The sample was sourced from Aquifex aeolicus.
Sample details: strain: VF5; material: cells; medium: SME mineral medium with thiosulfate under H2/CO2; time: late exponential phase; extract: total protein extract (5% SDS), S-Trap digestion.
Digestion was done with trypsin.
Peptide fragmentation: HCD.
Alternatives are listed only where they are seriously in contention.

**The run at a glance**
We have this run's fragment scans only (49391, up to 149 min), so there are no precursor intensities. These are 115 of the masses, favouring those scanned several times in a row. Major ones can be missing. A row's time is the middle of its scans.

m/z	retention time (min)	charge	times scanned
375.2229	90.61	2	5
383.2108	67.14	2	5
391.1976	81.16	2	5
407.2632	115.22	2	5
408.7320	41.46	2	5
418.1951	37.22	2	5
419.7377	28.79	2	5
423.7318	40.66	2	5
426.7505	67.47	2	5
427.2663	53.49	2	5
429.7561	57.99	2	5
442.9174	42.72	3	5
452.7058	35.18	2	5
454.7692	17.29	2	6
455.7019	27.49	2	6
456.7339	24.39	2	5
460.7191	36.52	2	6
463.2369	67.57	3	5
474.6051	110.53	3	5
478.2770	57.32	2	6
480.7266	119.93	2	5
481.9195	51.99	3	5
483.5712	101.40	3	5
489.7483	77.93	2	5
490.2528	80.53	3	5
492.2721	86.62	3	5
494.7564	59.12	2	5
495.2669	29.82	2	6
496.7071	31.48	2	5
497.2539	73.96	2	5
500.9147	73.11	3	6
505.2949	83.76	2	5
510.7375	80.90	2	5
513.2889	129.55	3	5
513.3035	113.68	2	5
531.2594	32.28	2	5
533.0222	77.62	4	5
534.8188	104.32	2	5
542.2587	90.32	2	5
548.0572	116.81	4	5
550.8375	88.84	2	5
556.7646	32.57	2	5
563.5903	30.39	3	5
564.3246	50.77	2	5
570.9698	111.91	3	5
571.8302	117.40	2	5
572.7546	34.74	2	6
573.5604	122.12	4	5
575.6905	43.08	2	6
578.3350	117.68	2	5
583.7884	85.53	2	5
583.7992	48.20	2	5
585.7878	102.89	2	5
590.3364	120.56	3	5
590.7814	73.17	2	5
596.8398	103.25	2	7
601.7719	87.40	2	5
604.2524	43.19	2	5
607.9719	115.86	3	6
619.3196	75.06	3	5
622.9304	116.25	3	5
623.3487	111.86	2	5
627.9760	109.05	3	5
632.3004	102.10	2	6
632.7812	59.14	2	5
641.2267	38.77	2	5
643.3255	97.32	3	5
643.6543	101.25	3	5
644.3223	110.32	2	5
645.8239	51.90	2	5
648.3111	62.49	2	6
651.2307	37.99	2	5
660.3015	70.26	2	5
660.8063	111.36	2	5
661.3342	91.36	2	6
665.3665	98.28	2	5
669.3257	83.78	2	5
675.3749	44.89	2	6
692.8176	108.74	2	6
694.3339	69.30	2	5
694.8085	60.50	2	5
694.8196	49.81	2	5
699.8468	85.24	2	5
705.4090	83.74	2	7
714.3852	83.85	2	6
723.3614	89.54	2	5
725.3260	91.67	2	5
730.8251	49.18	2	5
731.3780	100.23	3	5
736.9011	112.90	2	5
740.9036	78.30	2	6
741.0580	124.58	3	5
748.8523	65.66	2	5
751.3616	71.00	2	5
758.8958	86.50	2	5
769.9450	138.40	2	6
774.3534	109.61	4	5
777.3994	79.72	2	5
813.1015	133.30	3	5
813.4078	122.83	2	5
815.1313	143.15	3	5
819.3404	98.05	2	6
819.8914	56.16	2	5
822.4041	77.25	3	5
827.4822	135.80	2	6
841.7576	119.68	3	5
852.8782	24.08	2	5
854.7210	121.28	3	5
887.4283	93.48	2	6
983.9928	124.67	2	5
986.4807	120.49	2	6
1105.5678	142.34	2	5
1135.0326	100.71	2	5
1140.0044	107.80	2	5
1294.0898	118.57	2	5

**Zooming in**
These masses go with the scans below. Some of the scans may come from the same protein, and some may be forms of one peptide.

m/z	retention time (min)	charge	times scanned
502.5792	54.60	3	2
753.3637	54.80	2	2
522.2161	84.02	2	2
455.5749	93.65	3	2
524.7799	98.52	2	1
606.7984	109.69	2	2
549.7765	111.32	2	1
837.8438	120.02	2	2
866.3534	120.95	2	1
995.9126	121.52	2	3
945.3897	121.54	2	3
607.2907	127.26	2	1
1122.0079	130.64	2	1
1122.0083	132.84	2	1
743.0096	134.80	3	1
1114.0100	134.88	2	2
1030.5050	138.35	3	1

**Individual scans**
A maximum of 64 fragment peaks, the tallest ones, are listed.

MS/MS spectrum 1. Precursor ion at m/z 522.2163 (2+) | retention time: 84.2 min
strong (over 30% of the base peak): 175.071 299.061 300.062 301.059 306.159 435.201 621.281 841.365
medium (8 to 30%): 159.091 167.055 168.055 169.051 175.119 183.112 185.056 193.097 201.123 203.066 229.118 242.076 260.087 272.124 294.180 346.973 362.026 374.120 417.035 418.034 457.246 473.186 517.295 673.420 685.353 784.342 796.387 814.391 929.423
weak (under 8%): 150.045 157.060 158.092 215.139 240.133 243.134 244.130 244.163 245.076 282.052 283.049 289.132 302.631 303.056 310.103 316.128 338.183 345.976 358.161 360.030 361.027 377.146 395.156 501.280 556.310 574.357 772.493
Interpreted peaks:
175.119,y1 +R
306.159,y2 +M
435.201,y3 +E
621.281,y4 +W
784.342,y5 +Y
841.365,y6 +G
203.066,b2 +DS
260.087,b3 +G
158.092,y1-NH3
289.132,y2-NH3
302.631,y4-NH3^2+
185.056,b2-H2O
242.076,b3-H2O
175.071,a2
316.128,int(WE)
159.091,imm(W)
Best hit: DSGYWEMR (0.99)

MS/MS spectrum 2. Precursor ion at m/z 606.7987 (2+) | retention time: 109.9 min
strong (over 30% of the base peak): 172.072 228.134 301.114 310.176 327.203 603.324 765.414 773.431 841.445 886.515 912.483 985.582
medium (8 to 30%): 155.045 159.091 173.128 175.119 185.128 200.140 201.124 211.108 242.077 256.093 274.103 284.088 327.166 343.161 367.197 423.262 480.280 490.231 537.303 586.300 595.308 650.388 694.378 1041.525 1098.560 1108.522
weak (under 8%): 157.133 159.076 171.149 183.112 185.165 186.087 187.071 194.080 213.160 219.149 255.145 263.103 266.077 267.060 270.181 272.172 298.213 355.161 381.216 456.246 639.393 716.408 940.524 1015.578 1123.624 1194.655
Interpreted peaks:
310.176,y2 +YK
423.262,y3 +L
537.303,y4 +N
650.388,y5 +L
765.414,y6 +D
912.483,y7 +F
1041.525,y8 +E
172.072,b2 +NG
301.114,b3 +E
155.045,b2-NH3
284.088,b3-NH3
343.161,int(DLN)
456.246,int(DLNL)
490.231,int(FDLN)
Best hit: NGEFDLNLYK (0.99)
Probably co-isolated: VQVIGIPYAPR/2 at m/z 606.86, with y1 175.119, b2 228.134, y2 272.172, b3 327.203, y5 603.324, y6 716.408, y7 773.431, y8 886.515, y9 985.582

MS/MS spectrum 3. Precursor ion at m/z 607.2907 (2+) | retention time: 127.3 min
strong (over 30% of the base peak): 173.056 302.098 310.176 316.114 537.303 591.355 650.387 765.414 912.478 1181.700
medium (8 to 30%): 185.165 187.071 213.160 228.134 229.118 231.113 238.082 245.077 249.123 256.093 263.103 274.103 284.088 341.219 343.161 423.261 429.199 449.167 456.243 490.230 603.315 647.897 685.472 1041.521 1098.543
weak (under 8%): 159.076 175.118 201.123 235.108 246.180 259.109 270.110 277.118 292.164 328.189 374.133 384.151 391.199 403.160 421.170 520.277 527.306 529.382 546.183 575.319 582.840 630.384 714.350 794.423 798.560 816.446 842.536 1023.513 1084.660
Compared with scan 2, the neutral mass is about 0.98 Da heavier. Shared peaks include that scan's y2, y3, y4, y5, y6, y7 and y8. Shifted by that mass: scan 2's b2 to 173.056, b3 to 302.098.
Interpreted peaks:
310.176,y2 +YK
423.261,y3 +L
537.303,y4 +N
650.387,y5 +L
765.414,y6 +D
912.478,y7 +F
1041.521,y8 +E
1098.543,y9 +G
173.056,b2 +N(deam)G
302.098,b3 +E
449.167,b4 +F
292.164,y2-H2O
520.277,y4-NH3
1023.513,y8-H2O
284.088,b3-H2O
546.183,b5-H2O
274.103,a3
421.170,a4
159.076,int(GE-CO)
187.071,int(GE)
201.123,int(DL-CO)
228.134,int(LN)
229.118,int(DL)
235.108,int(FD-CO)
249.123,int(EF-CO)
259.109,int(EF-H2O)
263.103,int(FD)
277.118,int(EF)
341.219,int(LNL)
343.161,int(DLN)
391.199,int(NLY)
456.243,int(DLNL)
490.230,int(FDLN)
Best hit: N(deam)GEFDLNLYK (0.99)

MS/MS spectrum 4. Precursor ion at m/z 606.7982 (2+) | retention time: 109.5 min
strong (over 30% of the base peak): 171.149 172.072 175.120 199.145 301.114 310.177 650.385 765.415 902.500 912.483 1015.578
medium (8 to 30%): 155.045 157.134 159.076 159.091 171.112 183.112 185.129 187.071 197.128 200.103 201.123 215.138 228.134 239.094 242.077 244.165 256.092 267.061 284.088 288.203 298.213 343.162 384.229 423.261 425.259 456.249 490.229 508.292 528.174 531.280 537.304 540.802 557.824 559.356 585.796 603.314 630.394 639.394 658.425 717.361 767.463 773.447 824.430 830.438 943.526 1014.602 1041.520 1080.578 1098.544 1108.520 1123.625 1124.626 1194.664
Same precursor as scan 2 and at about the same time. The peaks in common include that scan's b3, y2, y3, y4, y5, y6, y7 and y8.
Interpreted peaks:
310.177,y2 +YK
423.261,y3 +L
537.304,y4 +N
650.385,y5 +L
765.415,y6 +D
912.483,y7 +F
1041.520,y8 +E
1098.544,y9 +G
172.072,b2 +NG
301.114,b3 +E
155.045,b2-NH3
284.088,b3-NH3
343.162,int(DLN)
490.229,int(FDLN)
Best hit: NGEFDLNLYK (0.99)

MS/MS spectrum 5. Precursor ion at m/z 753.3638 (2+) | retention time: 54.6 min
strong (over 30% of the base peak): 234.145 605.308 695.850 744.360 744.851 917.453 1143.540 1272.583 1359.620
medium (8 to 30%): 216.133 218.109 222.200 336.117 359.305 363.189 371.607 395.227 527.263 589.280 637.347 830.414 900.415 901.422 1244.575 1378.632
Interpreted peaks:
234.145,y2 +SK
363.189,y3 +E
589.280,y5 +PE
901.422,y8 +PQS
695.850,y12^2+
336.117,b3 +N(deam)GY
605.308,b5 +LR
830.414,b7 +PQ
917.453,b8 +S
1143.540,b10 +PE
1272.583,b11 +E
1359.620,b12 +S
216.133,y2-H2O
900.415,b8-NH3
744.360,precursor-H2O^2+
744.851,precursor-NH3^2+
Best hit: N(deam)GYLRPQSPEESK (0.99)

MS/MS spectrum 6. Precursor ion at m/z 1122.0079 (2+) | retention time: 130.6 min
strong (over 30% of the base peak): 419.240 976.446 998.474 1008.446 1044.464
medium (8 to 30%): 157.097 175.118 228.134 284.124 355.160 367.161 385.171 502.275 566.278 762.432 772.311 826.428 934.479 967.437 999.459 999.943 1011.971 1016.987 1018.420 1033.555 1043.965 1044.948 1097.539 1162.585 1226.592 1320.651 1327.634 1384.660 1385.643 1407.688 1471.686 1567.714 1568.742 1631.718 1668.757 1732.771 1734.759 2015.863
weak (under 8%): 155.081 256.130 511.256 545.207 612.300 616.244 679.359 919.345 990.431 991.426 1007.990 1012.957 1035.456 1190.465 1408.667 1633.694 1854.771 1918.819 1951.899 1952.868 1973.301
Interpreted peaks:
175.118,y1 +R
419.240,y3 +PF
566.278,y4 +M(ox)
679.359,y5 +I
826.428,y6 +F
998.474,y8 +GD
1097.539,y9 +V
1226.592,y10 +E
1327.634,y11 +T
1384.660,y12 +G
1471.686,y13 +S
1631.718,y14 +C(cam)
1732.771,y15 +T
1918.819,y17 +GE
1008.446,y18^2+ +P
1043.965,y19^2+ +A
157.097,b2 +GV
228.134,b3 +A
612.300,b7
502.275,y4-CH4SO
762.432,y6-CH4SO
934.479,y8-CH4SO
1162.585,y10-CH4SO
1320.651,y12-CH4SO
1407.688,y13-CH4SO
1567.714,y14-CH4SO
1668.757,y15-CH4SO
976.446,y18-CH4SO^2+
1011.971,y19-CH4SO^2+
1035.456,y19-NH3^2+
155.081,int(PG)
284.124,int(PGE)
355.160,int(APGE)
385.171,int(PGET)
1044.464,y19^2+ 13C
Best hit: GVAPGETC(cam)SGTEVGDFIM(ox)PFR (0.99)

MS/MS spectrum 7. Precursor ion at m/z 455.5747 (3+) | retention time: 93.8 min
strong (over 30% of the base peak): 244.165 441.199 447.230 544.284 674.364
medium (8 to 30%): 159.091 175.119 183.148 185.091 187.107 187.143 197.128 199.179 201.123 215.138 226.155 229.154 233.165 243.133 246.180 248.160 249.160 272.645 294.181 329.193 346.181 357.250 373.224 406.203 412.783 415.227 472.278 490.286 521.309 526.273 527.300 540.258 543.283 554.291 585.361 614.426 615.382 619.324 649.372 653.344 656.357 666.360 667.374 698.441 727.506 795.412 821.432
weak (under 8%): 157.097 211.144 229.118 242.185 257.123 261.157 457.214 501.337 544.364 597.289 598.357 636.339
Interpreted peaks:
175.119,y1 +R
346.181,y3 +NG
447.230,y4 +T
544.284,y5 +P
272.645,y5^2+
226.155,b2 +KP
373.224,b3 +F
527.300,b5 +PG
674.364,b6 +F
821.432,b7 +F
526.273,y5-H2O
656.357,b6-H2O
Best hit: KPFPGFFPTNGR (0.99)

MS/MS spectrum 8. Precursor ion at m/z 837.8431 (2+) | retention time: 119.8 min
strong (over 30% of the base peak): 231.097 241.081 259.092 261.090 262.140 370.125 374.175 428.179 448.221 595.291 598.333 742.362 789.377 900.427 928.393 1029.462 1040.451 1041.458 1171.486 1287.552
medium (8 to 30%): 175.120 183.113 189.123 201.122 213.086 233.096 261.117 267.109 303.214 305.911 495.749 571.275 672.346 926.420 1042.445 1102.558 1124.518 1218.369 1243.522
Interpreted peaks:
262.140,y2 +DK
448.221,y3 +W
595.291,y4 +F
742.362,y5 +F
900.427,y7 +GT
1029.462,y8 +E
1287.552,y10 +EE
259.092,b2 +EE
241.081,b2-H2O
370.125,b3-H2O
231.097,a2
Best hit: EEEEEEGTFFWDK (0.99)

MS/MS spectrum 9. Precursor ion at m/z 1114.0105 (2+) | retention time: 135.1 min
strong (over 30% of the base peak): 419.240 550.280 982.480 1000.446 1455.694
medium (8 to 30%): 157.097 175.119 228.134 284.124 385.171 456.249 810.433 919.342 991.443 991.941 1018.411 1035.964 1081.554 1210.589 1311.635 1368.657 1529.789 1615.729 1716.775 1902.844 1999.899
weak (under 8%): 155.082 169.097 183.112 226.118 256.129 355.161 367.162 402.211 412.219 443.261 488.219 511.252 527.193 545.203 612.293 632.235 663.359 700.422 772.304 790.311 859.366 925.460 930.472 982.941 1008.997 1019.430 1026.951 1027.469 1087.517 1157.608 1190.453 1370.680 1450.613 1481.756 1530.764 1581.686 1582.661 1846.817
Against scan 6, this peptide measures about 15.99 Da lighter. Shared peaks include scan 6's b2, b3, b7, y1 and y3. Moved by the same mass: scan 6's y4 to 550.280, y5 to 663.359, y6 to 810.433, y8 to 982.480, y9 to 1081.554.
Interpreted peaks:
175.119,y1 +R
419.240,y3 +PF
550.280,y4 +M
663.359,y5 +I
810.433,y6 +F
925.460,y7 +D
982.480,y8 +G
1081.554,y9 +V
1210.589,y10 +E
1311.635,y11 +T
1368.657,y12 +G
1455.694,y13 +S
1615.729,y14 +C(cam)
1716.775,y15 +T
1902.844,y17 +GE
1999.899,y18 +P
1000.446,y18^2+
1035.964,y19^2+ +A
157.097,b2 +GV
228.134,b3 +A
511.252,b6 +PGE
612.293,b7 +T
859.366,b9 +C(cam)S
402.211,y3-NH3
991.443,y18-H2O^2+
991.941,y18-NH3^2+
1026.951,y19-H2O^2+
155.082,int(PG)
169.097,int(AP)
226.118,int(APG)
284.124,int(PGE)
355.161,int(APGE)
385.171,int(PGET)
545.203,int(PGETC(cam))
632.235,int(PGETC(cam)S)
Best hit: GVAPGETC(cam)SGTEVGDFIMPFR (0.99)

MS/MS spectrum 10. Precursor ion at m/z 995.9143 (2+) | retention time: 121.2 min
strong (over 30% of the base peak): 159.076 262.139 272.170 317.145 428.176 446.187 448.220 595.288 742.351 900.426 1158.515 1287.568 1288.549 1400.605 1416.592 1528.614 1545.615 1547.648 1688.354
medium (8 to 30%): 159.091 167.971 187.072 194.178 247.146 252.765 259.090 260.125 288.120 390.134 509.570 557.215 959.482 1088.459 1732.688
Compared with scan 8, the neutral mass is about 316.14 Da heavier. Shared peaks include scan 8's y2, y3, y4, y5, y7 and y10.
Interpreted peaks:
262.139,y2 +DK
448.220,y3 +W
595.288,y4 +F
742.351,y5 +F
900.426,y7 +GT
1158.515,y9 +EE
1287.568,y10 +E
1416.592,y11 +E
159.076,b2 +TG
260.125,b3 +T
317.145,b4 +G
446.187,b5 +E
1528.614,y12-NH3
428.176,b5-H2O
557.215,b6-H2O
187.072,int(GE)
288.120,int(TGE)
159.091,imm(W)
Best hit: TGTGEEEEEEGTFFWDK (0.99)

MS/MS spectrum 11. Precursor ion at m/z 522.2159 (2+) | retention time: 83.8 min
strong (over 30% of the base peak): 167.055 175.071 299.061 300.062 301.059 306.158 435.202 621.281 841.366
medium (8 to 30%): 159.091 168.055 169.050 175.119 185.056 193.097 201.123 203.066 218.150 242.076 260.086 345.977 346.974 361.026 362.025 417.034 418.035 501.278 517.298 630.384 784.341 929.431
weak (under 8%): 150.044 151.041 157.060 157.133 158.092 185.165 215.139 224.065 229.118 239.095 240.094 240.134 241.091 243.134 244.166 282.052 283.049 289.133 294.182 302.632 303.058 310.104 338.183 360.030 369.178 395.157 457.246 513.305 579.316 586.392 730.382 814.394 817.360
The same precursor as scan 1 and at about the same time. The peaks in common include that scan's b2, b3, y1, y2, y3, y4, y5 and y6.
Interpreted peaks:
175.119,y1 +R
306.158,y2 +M
435.202,y3 +E
621.281,y4 +W
784.341,y5 +Y
841.366,y6 +G
203.066,b2 +DS
260.086,b3 +G
158.092,y1-NH3
289.133,y2-NH3
302.632,y4-NH3^2+
185.056,b2-H2O
242.076,b3-H2O
175.071,a2
159.091,imm(W)
Best hit: DSGYWEMR (0.99)

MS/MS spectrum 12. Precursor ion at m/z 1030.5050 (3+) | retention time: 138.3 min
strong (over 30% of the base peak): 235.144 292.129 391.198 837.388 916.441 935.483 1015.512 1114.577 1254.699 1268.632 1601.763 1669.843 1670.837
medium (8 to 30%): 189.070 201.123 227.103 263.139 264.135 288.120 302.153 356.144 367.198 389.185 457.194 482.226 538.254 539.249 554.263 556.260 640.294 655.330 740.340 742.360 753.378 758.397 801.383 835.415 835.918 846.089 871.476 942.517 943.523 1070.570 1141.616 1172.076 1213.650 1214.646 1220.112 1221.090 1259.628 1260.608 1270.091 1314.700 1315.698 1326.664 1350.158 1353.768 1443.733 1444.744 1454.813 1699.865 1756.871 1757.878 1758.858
Interpreted peaks:
935.483,y8
1326.664,y11 +YLD
1699.865,y14 +PLY
1220.112,y21^2+
1268.632,y22^2+ +P
1350.158,y23^2+ +Y
263.139,b2 +VY
391.198,b3 +Q
554.263,b4 +Y
655.330,y11-NH3^2+
1259.628,y22-H2O^2+
235.144,a2
288.120,int(GTE)
389.185,int(QYP)
482.226,int(PPGTE)
Best hit: VYQYPPGTEFAHPLYYLDPENTLSFK (0.90)

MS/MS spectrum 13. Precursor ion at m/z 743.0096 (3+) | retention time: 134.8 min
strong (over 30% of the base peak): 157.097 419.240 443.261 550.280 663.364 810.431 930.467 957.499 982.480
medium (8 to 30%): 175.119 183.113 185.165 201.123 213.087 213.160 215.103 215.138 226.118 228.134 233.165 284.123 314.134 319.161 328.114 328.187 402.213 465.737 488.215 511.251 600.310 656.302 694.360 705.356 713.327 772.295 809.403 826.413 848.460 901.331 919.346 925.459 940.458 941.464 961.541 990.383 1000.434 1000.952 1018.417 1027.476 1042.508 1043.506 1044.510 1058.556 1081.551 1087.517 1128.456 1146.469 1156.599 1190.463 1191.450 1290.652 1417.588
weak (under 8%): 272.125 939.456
Same neutral mass as scan 9, in a different charge state and at about the same time. The peaks in common include that scan's y1, y3, y4, y5, y6, y7, y8 and y9.
Interpreted peaks:
175.119,y1 +R
419.240,y3 +PF
550.280,y4 +M
663.364,y5 +I
810.431,y6 +F
925.459,y7 +D
982.480,y8 +G
1081.551,y9 +V
157.097,b2 +GV
228.134,b3 +A
511.251,b6 +PGE
1146.469,b12
1417.588,b15 +VGD
402.213,y3-NH3
1128.456,b12-H2O
226.118,int(APG)
272.125,int(VGD)
284.123,int(PGE)
Best hit: GVAPGETC(cam)SGTEVGDFIMPFR (0.99)
Probably co-isolated: VLPGTTMPQLFNPQFDPQAK/3 at m/z 743.72, with b2 213.160, y4 443.261, y6 705.356, y8 930.467, y9 1044.510

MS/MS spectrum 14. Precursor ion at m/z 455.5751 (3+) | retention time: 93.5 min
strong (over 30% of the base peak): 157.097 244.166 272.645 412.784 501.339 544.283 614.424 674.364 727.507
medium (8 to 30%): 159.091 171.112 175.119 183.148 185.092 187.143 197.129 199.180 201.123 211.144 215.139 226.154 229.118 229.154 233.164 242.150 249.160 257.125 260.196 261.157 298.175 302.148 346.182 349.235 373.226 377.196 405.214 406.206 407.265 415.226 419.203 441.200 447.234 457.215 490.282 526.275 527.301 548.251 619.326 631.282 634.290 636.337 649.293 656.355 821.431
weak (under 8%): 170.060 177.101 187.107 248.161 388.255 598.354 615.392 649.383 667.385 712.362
Same precursor as scan 7 and at about the same time. Recurring here: scan 7's b5, b6, b7, y1, y3, y4, y5 and y5^2+.
Interpreted peaks:
175.119,y1 +R
346.182,y3 +NG
447.234,y4 +T
544.283,y5 +P
272.645,y5^2+
226.154,b2 +KP
373.226,b3 +F
527.301,b5 +PG
674.364,b6 +F
821.431,b7 +F
526.275,y5-H2O
656.355,b6-H2O
302.148,int(FPG)
Best hit: KPFPGFFPTNGR (0.99)

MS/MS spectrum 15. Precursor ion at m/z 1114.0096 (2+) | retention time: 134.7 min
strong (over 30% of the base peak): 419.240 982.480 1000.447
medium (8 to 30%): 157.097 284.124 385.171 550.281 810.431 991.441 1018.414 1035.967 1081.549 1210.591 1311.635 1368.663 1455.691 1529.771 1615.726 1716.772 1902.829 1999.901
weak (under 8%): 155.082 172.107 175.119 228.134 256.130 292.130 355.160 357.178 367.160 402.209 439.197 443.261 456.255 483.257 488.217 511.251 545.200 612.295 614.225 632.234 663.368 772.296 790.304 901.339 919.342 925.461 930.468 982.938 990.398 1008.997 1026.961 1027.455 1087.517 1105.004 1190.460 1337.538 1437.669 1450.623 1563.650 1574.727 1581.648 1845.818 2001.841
The same precursor as scan 9 and at about the same time. The peaks in common include that scan's y12, y13, y14, y15, y17, y18, y18^2+ and y19^2+.
Interpreted peaks:
175.119,y1 +R
419.240,y3 +PF
550.281,y4 +M
663.368,y5 +I
810.431,y6 +F
925.461,y7 +D
982.480,y8 +G
1081.549,y9 +V
1210.591,y10 +E
1311.635,y11 +T
1368.663,y12 +G
1455.691,y13 +S
1615.726,y14 +C(cam)
1716.772,y15 +T
1845.818,y16 +E
1902.829,y17 +G
1999.901,y18 +P
1000.447,y18^2+
1035.967,y19^2+ +A
157.097,b2 +GV
228.134,b3 +A
511.251,b6 +PGE
612.295,b7 +T
991.441,y18-H2O^2+
1026.961,y19-H2O^2+
1027.455,y19-NH3^2+
483.257,a6
1105.004,precursor-H2O^2+
155.082,int(PG)
284.124,int(PGE)
355.160,int(APGE)
385.171,int(PGET)
545.200,int(PGETC(cam))
632.234,int(PGETC(cam)S)
Best hit: GVAPGETC(cam)SGTEVGDFIMPFR (0.99)

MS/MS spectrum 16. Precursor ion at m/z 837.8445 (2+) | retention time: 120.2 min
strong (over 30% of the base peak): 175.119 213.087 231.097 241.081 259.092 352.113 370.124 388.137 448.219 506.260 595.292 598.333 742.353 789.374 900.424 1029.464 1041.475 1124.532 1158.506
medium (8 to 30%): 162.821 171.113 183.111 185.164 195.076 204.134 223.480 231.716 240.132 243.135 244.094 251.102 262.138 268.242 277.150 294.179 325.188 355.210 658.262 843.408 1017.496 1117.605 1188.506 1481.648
Same precursor as scan 8 and at about the same time. The peaks in common include scan 8's b2, y2, y3, y4, y5, y7 and y8.
Interpreted peaks:
262.138,y2 +DK
448.219,y3 +W
595.292,y4 +F
742.353,y5 +F
843.408,y6 +T
900.424,y7 +G
1029.464,y8 +E
1158.506,y9 +E
259.092,b2 +EE
388.137,b3 +E
241.081,b2-H2O
370.124,b3-H2O
231.097,a2
Best hit: EEEEEEGTFFWDK (0.99)

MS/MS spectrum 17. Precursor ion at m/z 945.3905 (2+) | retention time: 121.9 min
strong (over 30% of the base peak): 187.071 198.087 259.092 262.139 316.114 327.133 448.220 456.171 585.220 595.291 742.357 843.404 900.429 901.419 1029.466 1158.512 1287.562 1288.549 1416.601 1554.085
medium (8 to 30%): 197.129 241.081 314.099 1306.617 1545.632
Compared with scan 10, this peptide measures about 101.05 Da lighter. Shared peaks include scan 10's y2, y3, y4, y5, y7, y9, y10 and y11.
Interpreted peaks:
262.139,y2 +DK
448.220,y3 +W
595.291,y4 +F
742.357,y5 +F
843.404,y6 +T
900.429,y7 +G
1029.466,y8 +E
1158.512,y9 +E
1287.562,y10 +E
1416.601,y11 +E
1545.632,y12 +E
198.087,b3-H2O
327.133,b4-H2O
456.171,b5-H2O
585.220,b6-H2O
187.071,int(GE)
241.081,int(EE-H2O)
259.092,int(EE)
316.114,int(GEE)
Best hit: GTGEEEEEEGTFFWDK (0.99)

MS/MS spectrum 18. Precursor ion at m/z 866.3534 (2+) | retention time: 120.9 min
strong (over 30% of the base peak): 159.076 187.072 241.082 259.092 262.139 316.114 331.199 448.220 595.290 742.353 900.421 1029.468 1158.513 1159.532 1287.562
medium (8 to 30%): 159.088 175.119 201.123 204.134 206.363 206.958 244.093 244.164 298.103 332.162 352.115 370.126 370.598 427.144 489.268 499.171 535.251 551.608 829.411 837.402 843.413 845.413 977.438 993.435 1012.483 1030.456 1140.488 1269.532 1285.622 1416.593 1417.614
Against scan 16, this peptide measures about 57.02 Da heavier. Recurring here: scan 16's y2, y3, y4, y5, y6, y7, y8 and y9. Shifted by that mass: that scan's b2 to 316.114 (b3 here).
Interpreted peaks:
262.139,y2 +DK
448.220,y3 +W
595.290,y4 +F
742.353,y5 +F
843.413,y6 +T
900.421,y7 +G
1029.468,y8 +E
1158.513,y9 +E
1287.562,y10 +E
1416.593,y11 +E
187.072,b2 +GE
316.114,b3 +E
1140.488,y9-H2O
1269.532,y10-H2O
298.103,b3-H2O
427.144,b4-H2O
159.076,a2
241.082,int(EE-H2O)
259.092,int(EE)
Best hit: GEEEEEEGTFFWDK (0.99)

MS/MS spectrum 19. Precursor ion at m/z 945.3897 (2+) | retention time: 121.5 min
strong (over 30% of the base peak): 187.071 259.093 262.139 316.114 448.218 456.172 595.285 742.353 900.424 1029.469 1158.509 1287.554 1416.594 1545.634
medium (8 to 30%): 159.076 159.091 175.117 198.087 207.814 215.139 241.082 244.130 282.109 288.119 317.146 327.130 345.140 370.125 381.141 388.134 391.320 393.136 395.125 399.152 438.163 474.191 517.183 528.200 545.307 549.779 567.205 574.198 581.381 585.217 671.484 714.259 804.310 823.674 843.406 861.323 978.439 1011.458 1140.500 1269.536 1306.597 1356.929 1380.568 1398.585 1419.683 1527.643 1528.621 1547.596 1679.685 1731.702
The same precursor as scan 17 and at about the same time. Recurring here: that scan's y5, y6, y7, y8, y9, y10, y11 and y12.
Interpreted peaks:
262.139,y2 +DK
448.218,y3 +W
595.285,y4 +F
742.353,y5 +F
843.406,y6 +T
900.424,y7 +G
1029.469,y8 +E
1158.509,y9 +E
1287.554,y10 +E
1416.594,y11 +E
1545.634,y12 +E
1731.702,y14 +GE
159.076,b2 +GT
345.140,b4 +GE
244.130,y2-H2O
1011.458,y8-H2O
1140.500,y9-H2O
1269.536,y10-H2O
1398.585,y11-H2O
1527.643,y12-H2O
1528.621,y12-NH3
198.087,b3-H2O
327.130,b4-H2O
456.172,b5-H2O
585.217,b6-H2O
714.259,b7-H2O
317.146,a4
187.071,int(GE)
241.082,int(EE-H2O)
259.093,int(EE)
288.119,int(TGE)
316.114,int(GEE)
370.125,int(EEE-H2O)
388.134,int(EEE)
159.091,imm(W)
Best hit: GTGEEEEEEGTFFWDK (0.99)

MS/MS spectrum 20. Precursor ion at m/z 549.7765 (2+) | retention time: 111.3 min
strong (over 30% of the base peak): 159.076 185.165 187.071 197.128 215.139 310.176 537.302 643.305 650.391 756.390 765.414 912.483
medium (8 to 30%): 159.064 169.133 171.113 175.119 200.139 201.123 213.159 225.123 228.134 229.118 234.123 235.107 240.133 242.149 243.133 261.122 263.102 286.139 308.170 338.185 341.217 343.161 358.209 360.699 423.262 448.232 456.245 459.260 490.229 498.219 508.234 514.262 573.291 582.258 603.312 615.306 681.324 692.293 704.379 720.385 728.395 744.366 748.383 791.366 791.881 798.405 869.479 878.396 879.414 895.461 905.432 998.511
Compared with scan 4, the neutral mass is about 114.04 Da lighter. Shared peaks include that scan's y2, y3, y4, y5, y6 and y7. Moved by the same mass: scan 4's b3 to 187.071 (b2 here).
Interpreted peaks:
310.176,y2 +YK
423.262,y3 +L
537.302,y4 +N
650.391,y5 +L
765.414,y6 +D
912.483,y7 +F
187.071,b2 +GE
748.383,y6-NH3
895.461,y7-NH3
448.232,y7-NH3^2+
159.076,a2
341.217,int(LNL)
343.161,int(DLN)
456.245,int(DLNL)
490.229,int(FDLN)
Best hit: GEFDLNLYK (0.99)

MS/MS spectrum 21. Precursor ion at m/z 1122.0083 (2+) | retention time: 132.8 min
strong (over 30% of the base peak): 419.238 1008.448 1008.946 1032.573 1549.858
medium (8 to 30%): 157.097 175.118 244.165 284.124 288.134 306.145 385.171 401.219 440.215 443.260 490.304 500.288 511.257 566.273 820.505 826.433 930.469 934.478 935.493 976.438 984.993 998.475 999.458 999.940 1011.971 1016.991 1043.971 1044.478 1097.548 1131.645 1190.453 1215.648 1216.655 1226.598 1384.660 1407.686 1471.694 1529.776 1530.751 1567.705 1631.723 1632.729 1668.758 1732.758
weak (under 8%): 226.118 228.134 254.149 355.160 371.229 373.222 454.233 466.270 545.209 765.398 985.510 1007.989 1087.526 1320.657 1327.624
Same precursor as scan 6, but 2 min later. Recurring here: that scan's y10, y11, y12, y13, y14, y15, y18^2+ and y19^2+.
Interpreted peaks:
175.118,y1 +R
419.238,y3 +PF
566.273,y4 +M(ox)
826.433,y6 +FI
998.475,y8 +GD
1097.548,y9 +V
1226.598,y10 +E
1327.624,y11 +T
1384.660,y12 +G
1471.694,y13 +S
1631.723,y14 +C(cam)
1732.758,y15 +T
1008.448,y18^2+ +PGE
1043.971,y19^2+ +A
157.097,b2 +GV
228.134,b3 +A
511.257,b6 +PGE
934.478,y8-CH4SO
1320.657,y12-CH4SO
1407.686,y13-CH4SO
999.458,y18-H2O^2+
999.940,y18-NH3^2+
1011.971,y19-CH4SO^2+
226.118,int(APG)
284.124,int(PGE)
355.160,int(APGE)
385.171,int(PGET)
1008.946,y18^2+ 13C
1044.478,y19^2+ 13C
1632.729,y14 13C
Best hit: GVAPGETC(cam)SGTEVGDFIM(ox)PFR (0.99)

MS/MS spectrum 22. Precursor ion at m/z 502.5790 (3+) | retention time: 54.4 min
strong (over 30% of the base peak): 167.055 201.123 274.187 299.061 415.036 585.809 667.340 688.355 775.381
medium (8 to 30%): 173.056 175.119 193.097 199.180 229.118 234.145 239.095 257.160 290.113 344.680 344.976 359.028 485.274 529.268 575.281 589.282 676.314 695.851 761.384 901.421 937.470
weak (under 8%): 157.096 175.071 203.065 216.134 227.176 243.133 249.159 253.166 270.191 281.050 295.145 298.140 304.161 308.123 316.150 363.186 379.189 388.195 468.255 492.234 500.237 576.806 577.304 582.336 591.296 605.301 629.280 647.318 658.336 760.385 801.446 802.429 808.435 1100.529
The same neutral mass as scan 5, at another charge and at about the same time. Recurring here: scan 5's b5, y2, y3, y5, y8 and y12^2+.
Interpreted peaks:
234.145,y2 +SK
363.186,y3 +E
492.234,y4 +E
589.282,y5 +P
295.145,y5^2+
676.314,y6 +S
901.421,y8 +PQ
529.268,y9^2+ +R
585.809,y10^2+ +L
667.340,y11^2+ +Y
695.851,y12^2+ +G
173.056,b2 +N(deam)G
605.301,b5 +YLR
216.134,y2-H2O
576.806,y10-H2O^2+
658.336,y11-H2O^2+
308.123,a3
Best hit: N(deam)GYLRPQSPEESK (0.99)

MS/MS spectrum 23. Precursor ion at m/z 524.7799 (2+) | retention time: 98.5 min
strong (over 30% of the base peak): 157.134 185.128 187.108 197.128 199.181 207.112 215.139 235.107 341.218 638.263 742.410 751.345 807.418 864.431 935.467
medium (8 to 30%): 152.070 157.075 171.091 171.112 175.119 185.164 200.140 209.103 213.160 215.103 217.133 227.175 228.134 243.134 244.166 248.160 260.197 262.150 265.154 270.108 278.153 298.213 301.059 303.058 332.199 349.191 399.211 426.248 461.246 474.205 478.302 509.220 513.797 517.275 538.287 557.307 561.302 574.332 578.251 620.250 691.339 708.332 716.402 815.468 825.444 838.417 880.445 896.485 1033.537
Interpreted peaks:
278.153,y2 +MK
349.191,y3 +A
509.220,y4 +C(cam)
638.263,y5 +E
751.345,y6 +L
864.431,y7 +I
935.467,y8 +A
185.128,b2 +LA
298.213,b3 +I
620.250,y5-H2O
157.134,a2
474.205,int(LEC(cam)A)
Best hit: LAILEC(cam)AMK (0.99)

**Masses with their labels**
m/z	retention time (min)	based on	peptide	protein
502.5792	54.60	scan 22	N(deam)GYLRPQSPEESK	aq_1262
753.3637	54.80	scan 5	N(deam)GYLRPQSPEESK	aq_1262
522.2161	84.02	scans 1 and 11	DSGYWEMR	aq_1262
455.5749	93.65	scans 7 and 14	KPFPGFFPTNGR	aq_1262
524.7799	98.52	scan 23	LAILEC(cam)AMK	aq_1262
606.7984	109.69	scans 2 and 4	NGEFDLNLYK	aq_1262
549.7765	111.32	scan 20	GEFDLNLYK	aq_1262
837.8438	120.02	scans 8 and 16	EEEEEEGTFFWDK	aq_1262
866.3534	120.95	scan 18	GEEEEEEGTFFWDK	aq_1262
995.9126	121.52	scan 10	TGTGEEEEEEGTFFWDK	aq_1262
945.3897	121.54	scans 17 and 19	GTGEEEEEEGTFFWDK	aq_1262
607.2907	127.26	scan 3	N(deam)GEFDLNLYK	aq_1262
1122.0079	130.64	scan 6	GVAPGETC(cam)SGTEVGDFIM(ox)PFR	aq_1262
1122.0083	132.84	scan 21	GVAPGETC(cam)SGTEVGDFIM(ox)PFR	aq_1262
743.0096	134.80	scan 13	GVAPGETC(cam)SGTEVGDFIMPFR	aq_1262
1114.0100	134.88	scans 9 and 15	GVAPGETC(cam)SGTEVGDFIMPFR	aq_1262
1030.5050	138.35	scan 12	VYQYPPGTEFAHPLYYLDPENTLSFK	aq_1262

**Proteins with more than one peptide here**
- Scans 1, 2, 3, 4, 5, 6, 7, 8, 9, 10, 11, 12, 13, 14, 15, 16, 17, 18, 19, 20, 21, 22 and 23: 12 peptides of Uncharacterized lipoprotein aq_1262 (aq_1262, O67301). These scans cover residues 190-201, 217-226, 229-258, 270-295, 315-331, 337-344 and 351-363 of its 564 residues.